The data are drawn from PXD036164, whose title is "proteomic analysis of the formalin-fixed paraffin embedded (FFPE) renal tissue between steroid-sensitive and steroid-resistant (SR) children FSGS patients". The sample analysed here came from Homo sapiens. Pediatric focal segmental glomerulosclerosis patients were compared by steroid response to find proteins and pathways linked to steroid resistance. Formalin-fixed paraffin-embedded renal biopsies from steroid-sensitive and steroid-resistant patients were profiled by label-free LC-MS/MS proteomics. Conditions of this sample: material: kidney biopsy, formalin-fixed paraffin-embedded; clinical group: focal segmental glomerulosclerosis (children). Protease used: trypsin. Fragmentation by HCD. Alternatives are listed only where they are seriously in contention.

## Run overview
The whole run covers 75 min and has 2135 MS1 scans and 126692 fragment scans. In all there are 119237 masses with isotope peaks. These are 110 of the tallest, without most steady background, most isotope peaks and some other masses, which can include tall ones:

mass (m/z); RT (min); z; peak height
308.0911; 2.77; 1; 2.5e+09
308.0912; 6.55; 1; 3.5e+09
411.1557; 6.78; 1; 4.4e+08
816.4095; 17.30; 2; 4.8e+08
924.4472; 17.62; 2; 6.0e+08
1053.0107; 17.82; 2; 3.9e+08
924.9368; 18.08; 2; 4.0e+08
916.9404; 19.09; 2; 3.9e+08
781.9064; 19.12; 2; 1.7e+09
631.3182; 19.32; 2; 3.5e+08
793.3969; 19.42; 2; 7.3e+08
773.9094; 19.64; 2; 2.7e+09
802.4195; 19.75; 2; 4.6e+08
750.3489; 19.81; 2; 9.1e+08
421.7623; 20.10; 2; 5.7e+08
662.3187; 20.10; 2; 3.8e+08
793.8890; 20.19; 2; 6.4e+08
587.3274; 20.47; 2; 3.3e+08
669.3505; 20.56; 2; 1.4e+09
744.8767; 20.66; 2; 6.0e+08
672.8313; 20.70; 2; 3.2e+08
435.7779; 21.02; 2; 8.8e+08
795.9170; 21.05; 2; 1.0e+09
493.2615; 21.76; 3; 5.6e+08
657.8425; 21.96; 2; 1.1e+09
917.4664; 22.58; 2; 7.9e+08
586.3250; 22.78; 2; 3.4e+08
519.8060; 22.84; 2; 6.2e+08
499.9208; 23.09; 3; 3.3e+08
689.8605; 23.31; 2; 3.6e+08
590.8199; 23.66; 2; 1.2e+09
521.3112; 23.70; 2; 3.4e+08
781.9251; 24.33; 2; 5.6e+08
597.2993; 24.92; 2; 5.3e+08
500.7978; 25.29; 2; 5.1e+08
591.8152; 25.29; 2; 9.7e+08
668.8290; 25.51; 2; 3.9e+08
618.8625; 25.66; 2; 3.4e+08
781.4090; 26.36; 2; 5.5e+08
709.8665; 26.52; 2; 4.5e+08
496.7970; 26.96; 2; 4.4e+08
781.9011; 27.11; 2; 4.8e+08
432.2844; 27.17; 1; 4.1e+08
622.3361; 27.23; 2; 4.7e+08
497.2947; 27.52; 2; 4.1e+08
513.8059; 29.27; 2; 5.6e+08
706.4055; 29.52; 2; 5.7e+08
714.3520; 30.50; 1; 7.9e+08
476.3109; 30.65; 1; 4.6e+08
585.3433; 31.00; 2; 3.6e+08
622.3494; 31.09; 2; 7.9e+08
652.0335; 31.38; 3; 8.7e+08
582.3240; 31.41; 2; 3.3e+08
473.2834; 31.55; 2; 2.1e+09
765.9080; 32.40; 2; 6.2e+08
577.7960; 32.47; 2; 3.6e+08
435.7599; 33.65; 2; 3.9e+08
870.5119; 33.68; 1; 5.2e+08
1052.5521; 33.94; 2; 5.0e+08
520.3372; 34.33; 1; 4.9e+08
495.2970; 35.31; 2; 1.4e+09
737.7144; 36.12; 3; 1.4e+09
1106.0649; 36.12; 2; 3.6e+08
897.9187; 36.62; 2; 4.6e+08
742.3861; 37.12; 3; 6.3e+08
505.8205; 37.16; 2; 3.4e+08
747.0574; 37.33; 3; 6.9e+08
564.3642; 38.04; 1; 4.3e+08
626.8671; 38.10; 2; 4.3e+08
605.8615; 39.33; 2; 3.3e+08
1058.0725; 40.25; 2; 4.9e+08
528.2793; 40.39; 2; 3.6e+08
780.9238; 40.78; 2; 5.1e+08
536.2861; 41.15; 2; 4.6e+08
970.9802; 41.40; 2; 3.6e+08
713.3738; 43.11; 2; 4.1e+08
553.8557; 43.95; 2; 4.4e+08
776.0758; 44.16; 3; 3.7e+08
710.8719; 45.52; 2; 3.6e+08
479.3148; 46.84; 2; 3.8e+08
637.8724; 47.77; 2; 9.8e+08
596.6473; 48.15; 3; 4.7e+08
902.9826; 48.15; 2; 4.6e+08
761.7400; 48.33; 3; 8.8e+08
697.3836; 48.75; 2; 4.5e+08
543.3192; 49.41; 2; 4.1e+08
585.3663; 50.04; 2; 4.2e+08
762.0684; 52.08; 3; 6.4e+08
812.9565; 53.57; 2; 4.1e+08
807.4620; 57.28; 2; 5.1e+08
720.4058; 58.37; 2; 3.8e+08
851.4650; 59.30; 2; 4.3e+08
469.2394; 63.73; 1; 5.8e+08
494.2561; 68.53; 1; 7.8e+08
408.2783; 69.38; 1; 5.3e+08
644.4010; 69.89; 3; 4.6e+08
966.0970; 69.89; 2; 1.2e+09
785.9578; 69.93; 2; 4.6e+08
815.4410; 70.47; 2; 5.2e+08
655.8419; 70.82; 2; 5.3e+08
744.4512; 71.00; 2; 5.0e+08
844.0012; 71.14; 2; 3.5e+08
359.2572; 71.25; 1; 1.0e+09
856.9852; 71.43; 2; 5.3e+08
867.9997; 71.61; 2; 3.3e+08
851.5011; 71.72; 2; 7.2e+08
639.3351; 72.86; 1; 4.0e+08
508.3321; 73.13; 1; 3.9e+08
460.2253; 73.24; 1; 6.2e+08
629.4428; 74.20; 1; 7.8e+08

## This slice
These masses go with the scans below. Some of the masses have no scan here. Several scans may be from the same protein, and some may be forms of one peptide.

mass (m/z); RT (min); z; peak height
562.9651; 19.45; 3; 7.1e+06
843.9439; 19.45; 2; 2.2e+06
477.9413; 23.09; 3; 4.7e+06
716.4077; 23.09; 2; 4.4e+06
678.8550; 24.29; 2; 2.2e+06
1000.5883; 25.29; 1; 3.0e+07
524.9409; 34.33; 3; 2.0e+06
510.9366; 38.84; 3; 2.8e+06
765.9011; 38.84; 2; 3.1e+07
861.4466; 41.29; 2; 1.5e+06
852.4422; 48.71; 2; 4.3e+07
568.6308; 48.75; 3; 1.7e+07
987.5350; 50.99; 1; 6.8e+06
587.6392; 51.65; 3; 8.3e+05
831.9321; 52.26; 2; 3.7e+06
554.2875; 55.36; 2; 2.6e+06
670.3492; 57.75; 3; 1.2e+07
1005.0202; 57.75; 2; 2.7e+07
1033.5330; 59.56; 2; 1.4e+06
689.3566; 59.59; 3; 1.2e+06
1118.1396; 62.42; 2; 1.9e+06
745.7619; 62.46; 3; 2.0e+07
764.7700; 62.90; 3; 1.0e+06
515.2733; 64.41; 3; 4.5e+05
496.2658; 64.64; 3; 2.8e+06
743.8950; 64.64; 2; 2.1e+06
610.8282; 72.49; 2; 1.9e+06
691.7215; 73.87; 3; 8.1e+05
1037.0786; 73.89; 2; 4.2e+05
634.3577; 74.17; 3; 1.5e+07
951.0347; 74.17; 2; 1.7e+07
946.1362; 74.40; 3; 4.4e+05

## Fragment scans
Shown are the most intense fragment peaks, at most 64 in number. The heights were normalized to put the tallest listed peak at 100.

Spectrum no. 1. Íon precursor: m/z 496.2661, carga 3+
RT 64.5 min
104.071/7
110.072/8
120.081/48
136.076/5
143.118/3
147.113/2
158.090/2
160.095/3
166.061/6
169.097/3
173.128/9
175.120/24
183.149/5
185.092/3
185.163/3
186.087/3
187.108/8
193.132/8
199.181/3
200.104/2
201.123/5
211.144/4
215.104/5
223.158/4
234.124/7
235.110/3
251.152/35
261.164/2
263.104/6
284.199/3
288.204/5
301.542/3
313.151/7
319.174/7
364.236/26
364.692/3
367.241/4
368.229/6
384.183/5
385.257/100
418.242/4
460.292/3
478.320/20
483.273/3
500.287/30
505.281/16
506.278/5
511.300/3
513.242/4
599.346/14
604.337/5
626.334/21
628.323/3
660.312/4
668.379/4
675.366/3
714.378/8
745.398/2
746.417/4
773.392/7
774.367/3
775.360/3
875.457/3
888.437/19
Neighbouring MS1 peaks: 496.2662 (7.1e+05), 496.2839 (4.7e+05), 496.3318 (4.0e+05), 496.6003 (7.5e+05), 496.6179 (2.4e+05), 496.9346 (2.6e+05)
Interpretation: LHIFDFDVDPLR
ID confidence: near certain, 99%
From: Sodium-coupled monocarboxylate transporter 2 (SLC5A12, Q1EHB4)
Fragment assignments:
m/z 385.257: y3
m/z 120.081: imm. F
m/z 251.152: b2
m/z 500.287: y4
m/z 364.236: b3
m/z 175.120: y1
m/z 626.334: b5
m/z 888.437: b7
m/z 599.346: y5
m/z 187.108: int(DV-CO)
m/z 193.132: y3²⁺
m/z 714.378: y6
m/z 110.072: imm. H
m/z 773.392: b6
m/z 368.229: y3-NH3
m/z 263.104: int(FD)
m/z 215.104: int(DV)
m/z 288.204: y2
m/z 183.149: int(PL-CO)
m/z 211.144: int(PL)
m/z 223.158: a2
m/z 235.110: int(FD-CO)
m/z 511.300: b4
m/z 158.090: y1-NH3

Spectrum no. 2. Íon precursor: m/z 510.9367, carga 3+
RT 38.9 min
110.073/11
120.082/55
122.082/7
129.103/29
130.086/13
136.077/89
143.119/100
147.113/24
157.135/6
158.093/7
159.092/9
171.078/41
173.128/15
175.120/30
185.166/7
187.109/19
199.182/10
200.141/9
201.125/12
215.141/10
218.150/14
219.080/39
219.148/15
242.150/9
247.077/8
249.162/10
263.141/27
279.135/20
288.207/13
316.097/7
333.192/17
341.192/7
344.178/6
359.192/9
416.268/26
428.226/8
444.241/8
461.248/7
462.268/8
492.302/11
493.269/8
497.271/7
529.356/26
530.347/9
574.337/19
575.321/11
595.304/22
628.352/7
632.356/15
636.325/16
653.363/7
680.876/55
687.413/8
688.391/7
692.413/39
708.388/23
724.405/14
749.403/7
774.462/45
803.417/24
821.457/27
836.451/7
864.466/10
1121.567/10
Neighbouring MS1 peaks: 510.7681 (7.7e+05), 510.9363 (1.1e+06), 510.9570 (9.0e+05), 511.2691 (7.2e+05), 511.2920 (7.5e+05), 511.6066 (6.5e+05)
Interpretation: SGITSTYEYLQLR
ID confidence: near certain, 98%
From: Sodium-coupled monocarboxylate transporter 2 (SLC5A12, Q1EHB4)
Fragment assignments:
m/z 136.077: imm. Y
m/z 692.413: y5
m/z 175.120: y1
m/z 821.457: y6
m/z 529.356: y4
m/z 416.268: y3
m/z 288.207: y2
m/z 359.192: b4
m/z 158.093: y1-NH3

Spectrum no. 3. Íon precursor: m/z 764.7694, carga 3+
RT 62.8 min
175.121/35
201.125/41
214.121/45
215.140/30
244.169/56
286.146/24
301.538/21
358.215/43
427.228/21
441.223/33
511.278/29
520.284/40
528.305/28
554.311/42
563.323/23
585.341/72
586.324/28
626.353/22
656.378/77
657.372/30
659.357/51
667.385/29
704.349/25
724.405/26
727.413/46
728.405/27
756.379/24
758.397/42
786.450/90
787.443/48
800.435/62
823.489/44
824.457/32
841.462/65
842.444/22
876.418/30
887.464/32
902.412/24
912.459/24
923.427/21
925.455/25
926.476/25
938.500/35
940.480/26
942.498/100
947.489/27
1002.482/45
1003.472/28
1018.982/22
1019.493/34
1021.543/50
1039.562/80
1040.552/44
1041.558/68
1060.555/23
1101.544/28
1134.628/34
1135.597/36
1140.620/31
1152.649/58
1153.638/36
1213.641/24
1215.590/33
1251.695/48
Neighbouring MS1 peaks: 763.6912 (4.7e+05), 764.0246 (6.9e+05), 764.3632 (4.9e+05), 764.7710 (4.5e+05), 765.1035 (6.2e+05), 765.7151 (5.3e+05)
Interpretation: VFH(cam)LLGVDTLVVTNAAGGLNPK
ID confidence: toss-up, 60%
Close rivals: (cam)-VFHLLGVDTLVVTNAAGGLNPK - long shot, 10%
These differ only in where the modification sits.
From: Purine nucleoside phosphorylase (PNP, P00491), if the peptide is right
Fragment assignments, taking the likeliest candidate:
m/z 942.498: y10
m/z 1039.562: b9
m/z 656.378: y7
m/z 585.341: y6
m/z 1041.558: y11
m/z 841.462: y9
m/z 1152.649: b10
m/z 244.169: y2
m/z 1021.543: b9-H2O
m/z 1251.695: b11
m/z 727.413: y8
m/z 823.489: b7
m/z 358.215: y3
m/z 554.311: b4
m/z 201.125: int(VT)
m/z 520.284: b9²⁺
m/z 938.500: b8
m/z 1134.628: b10-H2O
m/z 441.223: b3
m/z 1140.620: y12
m/z 215.140: int(TL)
m/z 667.385: b5
m/z 511.278: y5-NH3
m/z 528.305: y5
m/z 724.405: b6
m/z 626.353: b11²⁺

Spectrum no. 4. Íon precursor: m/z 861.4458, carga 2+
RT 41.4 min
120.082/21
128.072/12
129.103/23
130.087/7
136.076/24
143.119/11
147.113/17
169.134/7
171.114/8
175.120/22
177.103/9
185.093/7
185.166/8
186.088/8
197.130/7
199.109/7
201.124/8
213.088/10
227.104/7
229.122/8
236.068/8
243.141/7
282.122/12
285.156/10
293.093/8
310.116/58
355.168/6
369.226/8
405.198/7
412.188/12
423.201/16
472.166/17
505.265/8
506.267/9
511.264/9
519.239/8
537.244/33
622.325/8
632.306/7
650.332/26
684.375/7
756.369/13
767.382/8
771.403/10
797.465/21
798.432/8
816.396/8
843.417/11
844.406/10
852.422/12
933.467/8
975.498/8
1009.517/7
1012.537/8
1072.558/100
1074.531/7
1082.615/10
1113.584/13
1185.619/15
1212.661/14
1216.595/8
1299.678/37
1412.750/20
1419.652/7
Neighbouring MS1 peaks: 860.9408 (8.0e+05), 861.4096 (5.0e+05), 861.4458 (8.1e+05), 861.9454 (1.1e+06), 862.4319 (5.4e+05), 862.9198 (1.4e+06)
Interpretation: (cam)-DHINLPGFSGQNPLR
ID confidence: toss-up, 40%
Close rivals: DH(cam)INLPGFSGQNPLR - long shot, 30%
These differ only in where the modification sits.
From: Purine nucleoside phosphorylase (PNP, P00491), if the peptide is right
Fragment assignments, taking the likeliest candidate:
m/z 1072.558: y10
m/z 310.116: b2
m/z 1299.678: y12
m/z 537.244: b4
m/z 650.332: b5
m/z 175.120: y1
m/z 120.082: imm. F
m/z 1412.750: y13
m/z 423.201: b3
m/z 1185.619: y11
m/z 852.422: precursor-H2O²⁺
m/z 282.122: a2
m/z 771.403: y7
m/z 975.498: y9
m/z 186.088: int(GQ)
m/z 933.467: b8-H2O
m/z 519.239: b4-H2O
m/z 632.306: b5-H2O
m/z 684.375: y6

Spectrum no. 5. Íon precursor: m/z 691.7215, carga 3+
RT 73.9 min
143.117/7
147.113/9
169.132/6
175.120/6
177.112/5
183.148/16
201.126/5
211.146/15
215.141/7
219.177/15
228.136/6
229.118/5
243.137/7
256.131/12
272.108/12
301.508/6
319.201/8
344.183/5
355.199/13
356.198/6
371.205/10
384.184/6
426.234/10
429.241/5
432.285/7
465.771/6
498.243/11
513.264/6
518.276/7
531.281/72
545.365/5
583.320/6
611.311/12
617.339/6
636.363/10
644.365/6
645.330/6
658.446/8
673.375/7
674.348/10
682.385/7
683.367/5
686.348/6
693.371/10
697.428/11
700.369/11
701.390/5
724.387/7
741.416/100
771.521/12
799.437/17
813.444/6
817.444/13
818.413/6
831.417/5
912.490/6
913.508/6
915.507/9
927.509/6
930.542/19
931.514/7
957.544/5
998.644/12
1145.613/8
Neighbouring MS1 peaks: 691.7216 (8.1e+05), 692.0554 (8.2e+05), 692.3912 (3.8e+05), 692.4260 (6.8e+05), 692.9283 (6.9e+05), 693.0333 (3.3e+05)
Interpretation: LEQFVSILMASIPLPDK(me)AS
ID confidence: long shot, 35%
From: Purine nucleoside phosphorylase (PNP, P00491), if the peptide is right
Fragment assignments:
m/z 741.416: y7
m/z 531.281: y5
m/z 930.542: b8
m/z 799.437: b7-H2O
m/z 183.148: int(IP-CO)
m/z 211.146: int(IP)
m/z 355.199: int(PDK(me))
m/z 817.444: b7
m/z 371.205: y7²⁺
m/z 319.201: y3
m/z 243.137: b2
m/z 724.387: y7-NH3
m/z 215.141: a2
m/z 644.365: y6
m/z 686.348: b6-H2O
m/z 617.339: b5
m/z 513.264: y5-H2O
m/z 913.508: b8-NH3
m/z 201.126: int(SI)

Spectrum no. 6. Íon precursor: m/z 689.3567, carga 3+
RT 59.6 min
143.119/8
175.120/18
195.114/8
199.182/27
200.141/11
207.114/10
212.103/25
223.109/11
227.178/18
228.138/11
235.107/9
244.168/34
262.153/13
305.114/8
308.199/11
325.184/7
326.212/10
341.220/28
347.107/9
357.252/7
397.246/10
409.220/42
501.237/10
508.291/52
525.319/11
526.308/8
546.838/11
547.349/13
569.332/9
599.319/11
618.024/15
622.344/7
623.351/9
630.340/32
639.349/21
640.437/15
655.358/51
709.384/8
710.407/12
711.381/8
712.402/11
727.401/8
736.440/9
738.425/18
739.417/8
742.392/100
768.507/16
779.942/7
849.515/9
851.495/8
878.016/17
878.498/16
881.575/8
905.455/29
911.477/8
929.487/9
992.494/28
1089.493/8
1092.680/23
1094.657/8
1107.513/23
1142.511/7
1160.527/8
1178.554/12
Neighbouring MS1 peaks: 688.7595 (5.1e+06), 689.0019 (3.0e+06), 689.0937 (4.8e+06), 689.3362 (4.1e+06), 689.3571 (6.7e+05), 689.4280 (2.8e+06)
Interpretation: (cam)-LTQAQIFDYGEIPNFPR
ID confidence: long shot, 30%
From: Purine nucleoside phosphorylase (PNP, P00491), if the peptide is right
Fragment assignments:
m/z 244.168: a2
m/z 630.340: y5
m/z 175.120: y1
m/z 599.319: b5
m/z 712.402: b6
m/z 929.487: y8
m/z 143.119: a1
m/z 911.477: y8-H2O

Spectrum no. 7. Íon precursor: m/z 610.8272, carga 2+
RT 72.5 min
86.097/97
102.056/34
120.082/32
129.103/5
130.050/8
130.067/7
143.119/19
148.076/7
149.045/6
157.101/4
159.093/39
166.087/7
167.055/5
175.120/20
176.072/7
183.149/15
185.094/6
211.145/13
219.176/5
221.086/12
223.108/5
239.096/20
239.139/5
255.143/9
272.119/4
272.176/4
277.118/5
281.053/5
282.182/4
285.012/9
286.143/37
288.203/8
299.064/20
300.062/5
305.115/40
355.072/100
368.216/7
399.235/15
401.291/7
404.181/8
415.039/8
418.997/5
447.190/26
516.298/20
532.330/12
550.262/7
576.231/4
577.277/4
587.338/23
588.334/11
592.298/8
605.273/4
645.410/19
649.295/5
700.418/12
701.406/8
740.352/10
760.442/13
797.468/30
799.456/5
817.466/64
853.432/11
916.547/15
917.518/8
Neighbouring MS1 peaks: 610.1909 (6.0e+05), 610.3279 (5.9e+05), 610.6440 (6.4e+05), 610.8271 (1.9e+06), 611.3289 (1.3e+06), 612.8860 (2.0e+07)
Interpretation: (fo)-FEVGDIMLIR
ID confidence: very likely, 85%
From: Purine nucleoside phosphorylase (PNP, P00491)
Fragment assignments:
m/z 86.097: imm. L/I
m/z 817.466: y7
m/z 305.115: b2
m/z 286.143: int(EVG)
m/z 102.056: imm. E
m/z 120.082: imm. F
m/z 175.120: y1
m/z 645.410: y5
m/z 760.442: y6
m/z 532.330: y4
m/z 404.181: b3
m/z 288.203: y2
m/z 401.291: y3
m/z 148.076: a1
m/z 176.072: b1
m/z 277.118: a2
m/z 799.456: y7-H2O
m/z 576.231: b5

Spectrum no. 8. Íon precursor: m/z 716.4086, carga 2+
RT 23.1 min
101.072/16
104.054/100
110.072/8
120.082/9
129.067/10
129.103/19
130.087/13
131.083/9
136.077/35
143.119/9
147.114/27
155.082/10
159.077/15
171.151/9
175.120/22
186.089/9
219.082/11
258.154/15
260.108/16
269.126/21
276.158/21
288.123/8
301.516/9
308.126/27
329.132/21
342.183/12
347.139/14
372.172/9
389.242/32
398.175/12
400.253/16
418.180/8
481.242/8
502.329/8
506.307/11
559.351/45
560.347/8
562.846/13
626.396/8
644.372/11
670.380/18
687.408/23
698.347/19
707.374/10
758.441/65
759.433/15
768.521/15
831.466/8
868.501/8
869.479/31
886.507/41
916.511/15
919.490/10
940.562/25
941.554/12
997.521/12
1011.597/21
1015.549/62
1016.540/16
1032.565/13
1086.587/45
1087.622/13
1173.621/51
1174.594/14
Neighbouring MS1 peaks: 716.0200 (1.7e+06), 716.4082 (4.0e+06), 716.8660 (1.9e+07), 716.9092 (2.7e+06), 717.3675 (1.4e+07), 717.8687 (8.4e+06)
Interpretation: SGYLAGDK(me)LLPQR
ID confidence: very likely, 90%
From: Moesin (MSN, P26038)
Fragment assignments:
m/z 1015.549: b10-NH3
m/z 136.077: imm. Y
m/z 308.126: b3
m/z 940.562: y8
m/z 175.120: y1
m/z 1011.597: y9
m/z 101.072: imm. Q
m/z 768.521: y6
m/z 1032.565: b10
m/z 562.846: y10²⁺
m/z 506.307: y9²⁺
m/z 644.372: y11²⁺
m/z 919.490: b9
m/z 626.396: y5

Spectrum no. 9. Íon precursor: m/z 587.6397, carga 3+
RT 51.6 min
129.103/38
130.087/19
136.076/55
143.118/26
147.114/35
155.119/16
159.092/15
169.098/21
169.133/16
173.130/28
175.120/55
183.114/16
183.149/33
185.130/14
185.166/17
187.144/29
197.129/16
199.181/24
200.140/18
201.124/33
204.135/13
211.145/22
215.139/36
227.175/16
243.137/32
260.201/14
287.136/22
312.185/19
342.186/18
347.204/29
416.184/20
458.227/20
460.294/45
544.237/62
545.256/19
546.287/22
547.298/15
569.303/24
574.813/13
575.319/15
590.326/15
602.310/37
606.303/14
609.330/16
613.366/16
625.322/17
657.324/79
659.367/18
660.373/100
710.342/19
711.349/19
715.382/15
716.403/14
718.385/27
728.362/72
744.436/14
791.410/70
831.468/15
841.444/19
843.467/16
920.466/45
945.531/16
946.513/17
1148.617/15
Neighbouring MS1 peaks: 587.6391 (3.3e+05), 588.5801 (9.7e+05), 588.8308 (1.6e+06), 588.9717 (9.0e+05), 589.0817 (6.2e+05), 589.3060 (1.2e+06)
Interpretation: (cam)-TQEQLALEMAELTAR
ID confidence: likely, 70%
From: Moesin (MSN, P26038), if the peptide is right
Fragment assignments:
m/z 660.373: y6
m/z 657.324: b5
m/z 728.362: b6
m/z 791.410: y7
m/z 544.237: b4
m/z 175.120: y1
m/z 920.466: y8
m/z 460.294: y4
m/z 347.204: y3
m/z 287.136: b2
m/z 416.184: b3
m/z 710.342: b6-H2O
m/z 841.444: b7
m/z 609.330: y11²⁺

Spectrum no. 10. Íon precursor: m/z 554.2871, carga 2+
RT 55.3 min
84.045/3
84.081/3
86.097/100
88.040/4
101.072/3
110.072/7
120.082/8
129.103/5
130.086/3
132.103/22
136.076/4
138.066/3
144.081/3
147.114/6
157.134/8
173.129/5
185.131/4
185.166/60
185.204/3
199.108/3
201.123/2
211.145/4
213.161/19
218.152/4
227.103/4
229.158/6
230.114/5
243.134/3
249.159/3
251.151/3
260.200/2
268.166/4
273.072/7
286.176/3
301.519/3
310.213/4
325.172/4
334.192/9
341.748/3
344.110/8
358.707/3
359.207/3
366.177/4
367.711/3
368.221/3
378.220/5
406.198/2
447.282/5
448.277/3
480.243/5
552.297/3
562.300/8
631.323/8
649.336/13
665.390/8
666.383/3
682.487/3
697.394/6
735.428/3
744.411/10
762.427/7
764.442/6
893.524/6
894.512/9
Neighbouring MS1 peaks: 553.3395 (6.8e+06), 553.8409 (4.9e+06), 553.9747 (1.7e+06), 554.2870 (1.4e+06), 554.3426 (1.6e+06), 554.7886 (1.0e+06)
Interpretation: (fo)-EDAVLEYLK
ID confidence: likely, 70%
From: Moesin (MSN, P26038), if the peptide is right
Fragment assignments:
m/z 86.097: imm. L/I
m/z 665.390: y5
m/z 344.110: b3
m/z 273.072: b2
m/z 764.442: y6
m/z 147.114: y1
m/z 129.103: y1-H2O
m/z 88.040: imm. D
m/z 136.076: imm. Y
m/z 84.081: imm. K-NH3
m/z 84.045: imm. E-H2O
m/z 130.086: y1-NH3
m/z 552.297: y4
m/z 260.200: y2
m/z 406.198: int(LEY)

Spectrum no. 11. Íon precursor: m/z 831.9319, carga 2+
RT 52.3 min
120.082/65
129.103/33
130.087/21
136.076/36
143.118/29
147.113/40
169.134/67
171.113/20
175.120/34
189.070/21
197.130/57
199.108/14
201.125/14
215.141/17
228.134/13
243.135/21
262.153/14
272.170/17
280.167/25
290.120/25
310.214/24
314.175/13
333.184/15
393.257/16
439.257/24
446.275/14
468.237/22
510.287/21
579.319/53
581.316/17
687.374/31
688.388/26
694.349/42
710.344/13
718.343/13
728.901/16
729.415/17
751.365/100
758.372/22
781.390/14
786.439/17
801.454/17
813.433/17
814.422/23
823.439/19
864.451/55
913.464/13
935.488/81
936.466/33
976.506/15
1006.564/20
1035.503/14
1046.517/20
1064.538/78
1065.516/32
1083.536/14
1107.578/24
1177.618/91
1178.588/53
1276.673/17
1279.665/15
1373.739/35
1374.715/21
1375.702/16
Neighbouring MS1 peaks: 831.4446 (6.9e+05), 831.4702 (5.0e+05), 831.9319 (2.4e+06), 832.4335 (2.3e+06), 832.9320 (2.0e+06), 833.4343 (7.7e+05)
Interpretation: unknown

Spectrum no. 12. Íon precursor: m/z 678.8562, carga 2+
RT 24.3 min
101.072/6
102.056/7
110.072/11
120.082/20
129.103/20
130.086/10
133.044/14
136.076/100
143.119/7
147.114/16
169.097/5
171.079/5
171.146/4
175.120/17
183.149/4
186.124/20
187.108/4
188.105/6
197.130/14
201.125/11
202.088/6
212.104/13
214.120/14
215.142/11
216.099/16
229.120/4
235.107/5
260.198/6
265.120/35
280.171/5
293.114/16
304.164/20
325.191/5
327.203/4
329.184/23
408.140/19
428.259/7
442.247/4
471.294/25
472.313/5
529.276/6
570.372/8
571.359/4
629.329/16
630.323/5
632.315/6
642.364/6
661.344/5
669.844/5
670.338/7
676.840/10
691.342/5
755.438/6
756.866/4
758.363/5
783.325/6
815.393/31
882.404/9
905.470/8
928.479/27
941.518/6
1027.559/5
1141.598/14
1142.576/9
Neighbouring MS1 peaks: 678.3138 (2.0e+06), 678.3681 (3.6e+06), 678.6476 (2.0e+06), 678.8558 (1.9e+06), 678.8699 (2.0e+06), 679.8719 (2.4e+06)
Interpretation: NTAEWLLSH(cam)TK
ID confidence: toss-up, 40%
From: Purine nucleoside phosphorylase (PNP, P00491), if the peptide is right
Fragment assignments:
m/z 129.103: y1-H2O
m/z 216.099: b2
m/z 147.114: y1
m/z 1141.598: y9
m/z 110.072: imm. H
m/z 130.086: y1-NH3
m/z 102.056: imm. E
m/z 670.338: precursor-NH3²⁺
m/z 941.518: y7
m/z 642.364: y5
m/z 188.105: a2
m/z 529.276: y4
m/z 755.438: y6
m/z 669.844: precursor-H2O²⁺
m/z 442.247: y3

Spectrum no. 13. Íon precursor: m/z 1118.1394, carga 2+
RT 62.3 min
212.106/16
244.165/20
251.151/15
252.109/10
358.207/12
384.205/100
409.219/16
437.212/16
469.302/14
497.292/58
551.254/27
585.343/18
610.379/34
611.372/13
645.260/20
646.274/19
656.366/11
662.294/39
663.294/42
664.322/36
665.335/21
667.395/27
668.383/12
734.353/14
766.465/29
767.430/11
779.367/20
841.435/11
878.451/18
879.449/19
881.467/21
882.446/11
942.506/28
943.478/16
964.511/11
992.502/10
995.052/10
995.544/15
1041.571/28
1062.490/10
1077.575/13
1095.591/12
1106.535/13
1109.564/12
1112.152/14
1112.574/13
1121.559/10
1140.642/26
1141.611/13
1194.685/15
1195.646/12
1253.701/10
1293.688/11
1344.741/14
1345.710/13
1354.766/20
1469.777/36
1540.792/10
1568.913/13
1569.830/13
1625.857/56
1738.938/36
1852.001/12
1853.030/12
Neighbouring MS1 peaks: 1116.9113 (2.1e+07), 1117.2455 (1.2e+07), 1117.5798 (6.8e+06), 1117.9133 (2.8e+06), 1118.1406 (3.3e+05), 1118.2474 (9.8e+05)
Interpretation: VFHLLGVDTLVVTNAAGGLNPK
ID confidence: near certain, 99%
From: Purine nucleoside phosphorylase (PNP, P00491)
Fragment assignments:
m/z 384.205: b3
m/z 497.292: b4
m/z 1625.857: y17
m/z 1738.938: y18
m/z 1469.777: y15
m/z 610.379: b5
m/z 766.465: b7
m/z 942.506: y10
m/z 1041.571: y11
m/z 667.395: b6
m/z 1140.642: y12
m/z 1354.766: y14
m/z 244.165: y2
m/z 585.343: y6
m/z 1194.685: b11
m/z 251.151: int(HL)
m/z 358.207: y3
m/z 656.366: y7
m/z 964.511: b9-H2O
m/z 995.052: y20²⁺
m/z 1253.701: y13

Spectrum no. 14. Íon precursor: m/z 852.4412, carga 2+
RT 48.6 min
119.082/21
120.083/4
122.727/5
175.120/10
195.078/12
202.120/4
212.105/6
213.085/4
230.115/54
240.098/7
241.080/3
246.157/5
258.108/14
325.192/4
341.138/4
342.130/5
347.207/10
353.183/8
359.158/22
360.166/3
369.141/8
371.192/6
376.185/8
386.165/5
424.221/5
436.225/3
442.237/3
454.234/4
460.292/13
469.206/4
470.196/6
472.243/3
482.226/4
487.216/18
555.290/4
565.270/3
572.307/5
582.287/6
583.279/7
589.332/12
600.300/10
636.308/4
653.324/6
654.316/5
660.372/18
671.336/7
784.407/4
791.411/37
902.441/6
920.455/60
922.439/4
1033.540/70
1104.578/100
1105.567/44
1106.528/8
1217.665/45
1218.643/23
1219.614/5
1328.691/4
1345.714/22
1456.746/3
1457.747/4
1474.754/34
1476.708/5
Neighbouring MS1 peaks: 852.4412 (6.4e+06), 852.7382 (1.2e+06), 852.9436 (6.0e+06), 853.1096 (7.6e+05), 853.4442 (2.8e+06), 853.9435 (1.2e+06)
Interpretation: TQEQLALEMAELTAR
ID confidence: near certain, 99%
From: Moesin (MSN, P26038)
Fragment assignments:
m/z 1104.578: y10
m/z 1033.540: y9
m/z 920.455: y8
m/z 230.115: b2
m/z 1217.665: y11
m/z 791.411: y7
m/z 1474.754: y13
m/z 1345.714: y12
m/z 359.158: b3
m/z 660.372: y6
m/z 487.216: b4
m/z 258.108: int(QE)
m/z 460.292: y4
m/z 589.332: y5
m/z 600.300: b5
m/z 175.120: y1
m/z 347.207: y3
m/z 353.183: int(EQL-H2O)
m/z 671.336: b6
m/z 583.279: b5-NH3
m/z 240.098: int(QE-H2O)
m/z 470.196: b4-NH3
m/z 371.192: int(EQL)
m/z 212.105: b2-H2O
m/z 653.324: b6-H2O
m/z 582.287: b5-H2O
m/z 902.441: y8-H2O
m/z 246.157: y2
m/z 654.316: b6-NH3
m/z 572.307: y5-NH3
m/z 342.130: b3-NH3
m/z 1328.691: y12-NH3
m/z 213.085: b2-NH3
m/z 1457.747: y13-NH3
m/z 469.206: b4-H2O
m/z 202.120: a2
m/z 1456.746: y13-H2O

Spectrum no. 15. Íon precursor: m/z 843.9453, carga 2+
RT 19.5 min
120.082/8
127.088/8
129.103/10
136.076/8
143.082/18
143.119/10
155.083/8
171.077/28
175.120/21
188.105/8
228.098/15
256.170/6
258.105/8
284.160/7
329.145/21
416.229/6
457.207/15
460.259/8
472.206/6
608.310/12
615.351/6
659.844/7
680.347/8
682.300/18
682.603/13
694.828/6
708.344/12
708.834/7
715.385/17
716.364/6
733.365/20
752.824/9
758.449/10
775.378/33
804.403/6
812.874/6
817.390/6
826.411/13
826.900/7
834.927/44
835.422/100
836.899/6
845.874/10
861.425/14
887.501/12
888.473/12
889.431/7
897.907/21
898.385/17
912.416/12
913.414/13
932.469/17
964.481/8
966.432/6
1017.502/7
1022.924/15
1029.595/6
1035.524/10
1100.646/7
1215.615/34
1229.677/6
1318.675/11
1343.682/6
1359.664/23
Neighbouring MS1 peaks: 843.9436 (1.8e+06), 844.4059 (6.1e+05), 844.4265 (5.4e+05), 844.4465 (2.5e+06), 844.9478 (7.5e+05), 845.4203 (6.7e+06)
Interpretation: QEAEEAK(me)EALLQASR
ID confidence: very likely, 85%
From: Moesin (MSN, P26038)
Fragment assignments:
m/z 835.422: precursor-NH3²⁺
m/z 834.927: precursor-H2O²⁺
m/z 175.120: y1
m/z 329.145: b3
m/z 715.385: y13²⁺
m/z 887.501: y8
m/z 758.449: y7
m/z 258.105: b2
m/z 1100.646: y10
m/z 1029.595: y9
m/z 1229.677: y11
m/z 615.351: y11²⁺

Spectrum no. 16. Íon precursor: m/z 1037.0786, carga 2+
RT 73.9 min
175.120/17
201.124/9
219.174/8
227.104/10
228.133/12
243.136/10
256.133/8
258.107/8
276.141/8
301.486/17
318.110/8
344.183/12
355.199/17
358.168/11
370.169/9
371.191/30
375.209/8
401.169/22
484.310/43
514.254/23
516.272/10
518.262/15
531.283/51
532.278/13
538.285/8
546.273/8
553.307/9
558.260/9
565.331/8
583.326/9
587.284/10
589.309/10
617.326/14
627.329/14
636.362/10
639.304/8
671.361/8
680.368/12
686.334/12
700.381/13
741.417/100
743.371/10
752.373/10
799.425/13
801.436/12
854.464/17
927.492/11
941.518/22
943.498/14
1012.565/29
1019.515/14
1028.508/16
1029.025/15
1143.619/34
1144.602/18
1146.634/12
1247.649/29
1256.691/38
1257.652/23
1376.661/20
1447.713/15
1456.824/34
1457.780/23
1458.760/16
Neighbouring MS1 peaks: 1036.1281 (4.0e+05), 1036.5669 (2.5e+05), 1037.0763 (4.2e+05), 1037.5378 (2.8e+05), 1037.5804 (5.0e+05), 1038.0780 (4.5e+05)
Interpretation: none found

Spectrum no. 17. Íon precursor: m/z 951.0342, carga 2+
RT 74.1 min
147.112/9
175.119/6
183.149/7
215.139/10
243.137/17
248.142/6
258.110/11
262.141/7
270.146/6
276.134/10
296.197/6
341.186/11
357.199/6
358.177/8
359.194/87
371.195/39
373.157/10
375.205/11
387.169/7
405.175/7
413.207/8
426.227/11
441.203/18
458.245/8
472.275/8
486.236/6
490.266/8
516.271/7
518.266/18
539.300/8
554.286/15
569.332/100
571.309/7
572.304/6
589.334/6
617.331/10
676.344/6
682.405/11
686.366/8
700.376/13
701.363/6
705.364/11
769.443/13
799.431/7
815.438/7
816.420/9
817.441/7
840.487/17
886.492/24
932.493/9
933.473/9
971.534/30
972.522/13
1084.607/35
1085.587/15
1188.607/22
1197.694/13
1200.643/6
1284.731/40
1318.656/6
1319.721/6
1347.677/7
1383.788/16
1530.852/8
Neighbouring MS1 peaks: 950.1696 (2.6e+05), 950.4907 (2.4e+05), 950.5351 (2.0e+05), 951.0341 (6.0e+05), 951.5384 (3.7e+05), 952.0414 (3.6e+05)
Interpretation: LEQFVSILMASIPLPDK
ID confidence: near certain, 99%
From: Purine nucleoside phosphorylase (PNP, P00491)
Fragment assignments:
m/z 569.332: y5
m/z 359.194: y3
m/z 1284.731: y12
m/z 371.195: b3
m/z 1084.607: y10
m/z 971.534: y9
m/z 518.266: b4
m/z 840.487: y8
m/z 243.137: b2
m/z 1383.788: y13
m/z 1197.694: y11
m/z 769.443: y7
m/z 341.186: y3-H2O
m/z 375.205: int(QFV)
m/z 682.405: y6
m/z 258.110: int(EQ)
m/z 215.139: a2
m/z 617.331: b5
m/z 276.134: int(QF)
m/z 147.112: y1
m/z 472.275: y4
m/z 1530.852: y14
m/z 490.266: a4
m/z 817.441: b7
m/z 387.169: int(EQF-H2O)
m/z 262.141: y2
m/z 405.175: int(EQF)
m/z 799.431: b7-H2O
m/z 248.142: int(QF-CO)
m/z 589.334: a5

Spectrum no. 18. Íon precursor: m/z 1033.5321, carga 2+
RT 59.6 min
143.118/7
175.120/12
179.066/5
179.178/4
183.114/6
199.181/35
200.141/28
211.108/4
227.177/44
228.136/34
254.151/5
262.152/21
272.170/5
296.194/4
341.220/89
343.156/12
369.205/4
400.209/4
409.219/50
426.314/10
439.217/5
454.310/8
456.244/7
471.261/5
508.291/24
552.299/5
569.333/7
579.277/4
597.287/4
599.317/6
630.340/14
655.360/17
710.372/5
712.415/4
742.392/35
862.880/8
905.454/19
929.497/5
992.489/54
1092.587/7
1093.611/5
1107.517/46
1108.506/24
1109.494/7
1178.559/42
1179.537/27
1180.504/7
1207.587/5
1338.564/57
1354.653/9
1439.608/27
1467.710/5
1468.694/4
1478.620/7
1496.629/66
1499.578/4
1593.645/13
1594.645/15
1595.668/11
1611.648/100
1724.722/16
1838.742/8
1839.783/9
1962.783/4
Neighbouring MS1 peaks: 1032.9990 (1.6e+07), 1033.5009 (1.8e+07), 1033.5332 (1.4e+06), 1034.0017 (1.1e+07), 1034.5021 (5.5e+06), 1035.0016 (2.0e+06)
Interpretation: (cam)-LTQAQIFDYGEIPNFPR
ID confidence: toss-up, 40%
From: Purine nucleoside phosphorylase (PNP, P00491), if the peptide is right
Fragment assignments:
m/z 630.340: y5
m/z 175.120: y1
m/z 1354.653: y11
m/z 143.118: a1
m/z 456.244: y8-H2O²⁺
m/z 599.317: b5
m/z 254.151: b2-H2O
m/z 471.261: b4
m/z 272.170: y2
m/z 1467.710: y12
m/z 1207.587: y10
m/z 929.497: y8
m/z 712.415: b6

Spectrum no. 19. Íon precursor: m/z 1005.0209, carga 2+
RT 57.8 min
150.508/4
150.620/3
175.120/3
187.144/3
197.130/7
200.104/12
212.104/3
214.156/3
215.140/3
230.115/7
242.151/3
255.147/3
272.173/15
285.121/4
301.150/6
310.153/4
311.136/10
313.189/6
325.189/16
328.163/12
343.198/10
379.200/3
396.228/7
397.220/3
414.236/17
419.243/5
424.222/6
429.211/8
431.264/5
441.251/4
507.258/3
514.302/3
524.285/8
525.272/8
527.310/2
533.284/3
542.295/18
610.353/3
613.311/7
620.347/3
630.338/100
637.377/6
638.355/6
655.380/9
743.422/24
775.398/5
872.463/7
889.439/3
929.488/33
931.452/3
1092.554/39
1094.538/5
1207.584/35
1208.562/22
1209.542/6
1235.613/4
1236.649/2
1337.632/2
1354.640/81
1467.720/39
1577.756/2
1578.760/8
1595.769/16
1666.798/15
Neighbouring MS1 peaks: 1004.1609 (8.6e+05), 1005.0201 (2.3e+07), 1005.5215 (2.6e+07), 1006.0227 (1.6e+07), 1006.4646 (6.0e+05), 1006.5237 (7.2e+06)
Interpretation: LTQAQIFDYGEIPNFPR
ID confidence: near certain, 99%
From: Purine nucleoside phosphorylase (PNP, P00491)
Fragment assignments:
m/z 630.338: y5
m/z 1354.640: y11
m/z 1467.720: y12
m/z 1092.554: y9
m/z 1207.584: y10
m/z 929.488: y8
m/z 743.422: y6
m/z 542.295: b5
m/z 414.236: b4
m/z 325.189: b3-H2O
m/z 272.173: y2
m/z 200.104: int(QA)
m/z 328.163: int(QAQ)
m/z 343.198: b3
m/z 655.380: b6
m/z 1578.760: y13-NH3
m/z 525.272: b5-NH3
m/z 429.211: int(TQAQ)
m/z 524.285: b5-H2O
m/z 613.311: y5-NH3
m/z 197.130: b2-H2O
m/z 230.115: int(TQ)
m/z 872.463: y7
m/z 396.228: b4-H2O
m/z 313.189: int(AQI)
m/z 638.355: b6-NH3
m/z 301.150: int(TQA)
m/z 419.243: y3
m/z 215.140: b2
m/z 514.302: a5
m/z 889.439: y15-NH3²⁺
m/z 255.147: y2-NH3
m/z 212.104: int(PN)
m/z 242.151: int(QI)
m/z 187.144: a2
m/z 214.156: int(QI-CO)
m/z 533.284: y4
m/z 175.120: y1
m/z 1337.632: y11-NH3

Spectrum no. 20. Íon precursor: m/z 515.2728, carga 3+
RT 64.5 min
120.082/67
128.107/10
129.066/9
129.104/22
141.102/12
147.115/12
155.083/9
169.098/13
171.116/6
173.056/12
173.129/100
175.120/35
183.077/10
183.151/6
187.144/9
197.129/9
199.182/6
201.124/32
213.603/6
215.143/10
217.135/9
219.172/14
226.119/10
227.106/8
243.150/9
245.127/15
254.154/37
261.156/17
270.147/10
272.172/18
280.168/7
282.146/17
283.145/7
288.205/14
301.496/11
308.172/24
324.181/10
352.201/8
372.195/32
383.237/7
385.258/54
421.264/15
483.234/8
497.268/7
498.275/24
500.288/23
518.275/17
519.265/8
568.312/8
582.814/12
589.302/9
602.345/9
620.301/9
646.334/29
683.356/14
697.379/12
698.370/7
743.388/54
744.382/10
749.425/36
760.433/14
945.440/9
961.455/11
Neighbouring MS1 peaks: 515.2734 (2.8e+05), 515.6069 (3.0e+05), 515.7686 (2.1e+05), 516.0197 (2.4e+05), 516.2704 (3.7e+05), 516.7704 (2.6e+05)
Relative to scan 1, this peptide measures about 57.02 Da heavier. The peaks in common include scan 1's y1, y2, y3 and y4. Moved by the same mass: scan 1's b2 to 308.172, b3 to 421.264, b5 to 683.356, b7 to 945.440.
Interpretation: (cam)-LHIFDFDVDPLR
ID confidence: likely, 70%
Close rivals: LH(cam)IFDFDVDPLR - long shot, 20%
These differ only in where the modification sits.
From: Sodium-coupled monocarboxylate transporter 2 (SLC5A12, Q1EHB4)
Fragment assignments, taking the likeliest candidate:
m/z 120.082: imm. F
m/z 385.258: y3
m/z 175.120: y1
m/z 308.172: b2
m/z 500.288: y4
m/z 421.264: b3
m/z 288.205: y2
m/z 683.356: b5
m/z 945.440: b7
m/z 171.116: b1

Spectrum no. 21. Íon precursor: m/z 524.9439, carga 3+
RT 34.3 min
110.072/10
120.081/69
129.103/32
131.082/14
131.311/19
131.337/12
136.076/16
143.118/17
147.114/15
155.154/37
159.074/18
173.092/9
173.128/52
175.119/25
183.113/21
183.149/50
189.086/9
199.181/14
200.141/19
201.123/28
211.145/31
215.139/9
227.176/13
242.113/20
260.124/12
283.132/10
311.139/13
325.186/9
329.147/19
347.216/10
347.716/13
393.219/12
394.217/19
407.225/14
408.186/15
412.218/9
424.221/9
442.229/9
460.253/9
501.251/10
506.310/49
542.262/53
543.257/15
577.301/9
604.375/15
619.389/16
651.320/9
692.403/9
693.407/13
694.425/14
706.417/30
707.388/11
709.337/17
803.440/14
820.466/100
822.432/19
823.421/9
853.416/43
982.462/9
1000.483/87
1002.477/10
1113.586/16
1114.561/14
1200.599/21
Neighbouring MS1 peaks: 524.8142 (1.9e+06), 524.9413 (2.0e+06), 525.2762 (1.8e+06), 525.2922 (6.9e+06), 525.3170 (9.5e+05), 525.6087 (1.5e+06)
Interpretation: not identified

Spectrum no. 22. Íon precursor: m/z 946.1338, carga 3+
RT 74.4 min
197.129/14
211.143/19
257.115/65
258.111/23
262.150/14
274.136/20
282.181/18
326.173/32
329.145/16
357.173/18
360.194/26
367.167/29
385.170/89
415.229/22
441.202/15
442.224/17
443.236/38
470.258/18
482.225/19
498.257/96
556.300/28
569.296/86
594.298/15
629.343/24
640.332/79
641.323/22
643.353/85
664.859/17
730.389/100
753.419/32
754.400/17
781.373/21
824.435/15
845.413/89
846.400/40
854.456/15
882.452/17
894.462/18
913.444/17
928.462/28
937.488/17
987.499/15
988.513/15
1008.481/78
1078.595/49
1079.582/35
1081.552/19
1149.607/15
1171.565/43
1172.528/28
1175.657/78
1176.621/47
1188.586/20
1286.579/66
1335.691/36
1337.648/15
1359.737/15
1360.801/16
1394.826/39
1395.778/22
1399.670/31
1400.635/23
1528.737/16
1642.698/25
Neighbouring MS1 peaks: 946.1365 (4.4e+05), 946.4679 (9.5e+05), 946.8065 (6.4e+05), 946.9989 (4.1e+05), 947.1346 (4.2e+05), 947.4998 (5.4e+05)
Interpretation: (fo)-VEQIAAIAQELNELDYYDSPSVNAR
ID confidence: very likely, 90%
From: Alpha-actinin-1 (ACTN1, P12814)
Fragment assignments:
m/z 730.389: y7
m/z 498.257: b4
m/z 385.170: b3
m/z 845.413: y8
m/z 569.296: b5
m/z 643.353: y6
m/z 640.332: b6
m/z 1008.481: y9
m/z 1286.579: y11
m/z 257.115: b2
m/z 1176.621: b11-H2O
m/z 753.419: b7
m/z 1399.670: y12
m/z 367.167: b3-H2O
m/z 360.194: y3
m/z 258.111: int(EQ)
m/z 1081.552: b10
m/z 357.173: a3
m/z 329.145: int(AQE)
m/z 824.435: b8

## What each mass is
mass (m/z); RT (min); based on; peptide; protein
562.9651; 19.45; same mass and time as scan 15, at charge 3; QEAEEAK(me)EALLQASR; MSN
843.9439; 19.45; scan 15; QEAEEAK(me)EALLQASR; MSN
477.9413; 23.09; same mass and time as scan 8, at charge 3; SGYLAGDK(me)LLPQR; MSN
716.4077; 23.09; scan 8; SGYLAGDK(me)LLPQR; MSN
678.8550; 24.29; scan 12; NTAEWLLSH(cam)TK (only a guess); PNP, if the peptide is right
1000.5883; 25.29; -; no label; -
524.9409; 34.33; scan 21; no label; -
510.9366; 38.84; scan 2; SGITSTYEYLQLR; SLC5A12
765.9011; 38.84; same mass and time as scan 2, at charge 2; SGITSTYEYLQLR; SLC5A12
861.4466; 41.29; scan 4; (cam)-DHINLPGFSGQNPLR (only a guess); PNP, if the peptide is right
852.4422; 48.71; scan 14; TQEQLALEMAELTAR; MSN
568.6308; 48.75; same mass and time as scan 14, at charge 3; TQEQLALEMAELTAR; MSN
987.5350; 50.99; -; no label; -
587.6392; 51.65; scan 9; (cam)-TQEQLALEMAELTAR (uncertain); MSN, if the peptide is right
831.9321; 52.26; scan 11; no label; -
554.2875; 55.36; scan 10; (fo)-EDAVLEYLK (uncertain); MSN, if the peptide is right
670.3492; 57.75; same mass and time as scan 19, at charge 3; LTQAQIFDYGEIPNFPR; PNP
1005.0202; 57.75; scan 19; LTQAQIFDYGEIPNFPR; PNP
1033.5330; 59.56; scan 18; (cam)-LTQAQIFDYGEIPNFPR (only a guess); PNP, if the peptide is right
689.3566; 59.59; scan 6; (cam)-LTQAQIFDYGEIPNFPR (only a guess); PNP, if the peptide is right
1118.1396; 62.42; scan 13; VFHLLGVDTLVVTNAAGGLNPK; PNP
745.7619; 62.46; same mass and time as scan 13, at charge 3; VFHLLGVDTLVVTNAAGGLNPK; PNP
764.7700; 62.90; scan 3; VFH(cam)LLGVDTLVVTNAAGGLNPK (uncertain); PNP, if the peptide is right
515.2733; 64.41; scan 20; (cam)-LHIFDFDVDPLR (site uncertain); SLC5A12
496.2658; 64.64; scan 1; LHIFDFDVDPLR; SLC5A12
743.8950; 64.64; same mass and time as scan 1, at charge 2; LHIFDFDVDPLR; SLC5A12
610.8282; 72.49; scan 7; (fo)-FEVGDIMLIR; PNP
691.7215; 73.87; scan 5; LEQFVSILMASIPLPDK(me)AS (only a guess); PNP, if the peptide is right
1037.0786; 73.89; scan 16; no label; -
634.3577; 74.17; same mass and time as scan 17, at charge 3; LEQFVSILMASIPLPDK; PNP
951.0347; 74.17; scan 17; LEQFVSILMASIPLPDK; PNP
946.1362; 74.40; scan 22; (fo)-VEQIAAIAQELNELDYYDSPSVNAR; ACTN1

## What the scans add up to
- Scans 1, 2 and 20: 2 peptides of Sodium-coupled monocarboxylate transporter 2 (SLC5A12, Q1EHB4). These scans cover residues 106-118 and 223-234 of its 618 residues.
- Scans 7, 13, 17 and 19: 4 peptides of Purine nucleoside phosphorylase (PNP, P00491). These scans cover residues 42-58, 102-133 and 271-287 of its 289 residues. Scans 3, 4, 5, 6, 12 and 18 may belong here too.
- Scans 8, 14 and 15: 3 peptides of Moesin (MSN, P26038). These scans cover residues 144-156, 394-408 and 413-427 of its 577 residues. Scans 9 and 10 may belong here too.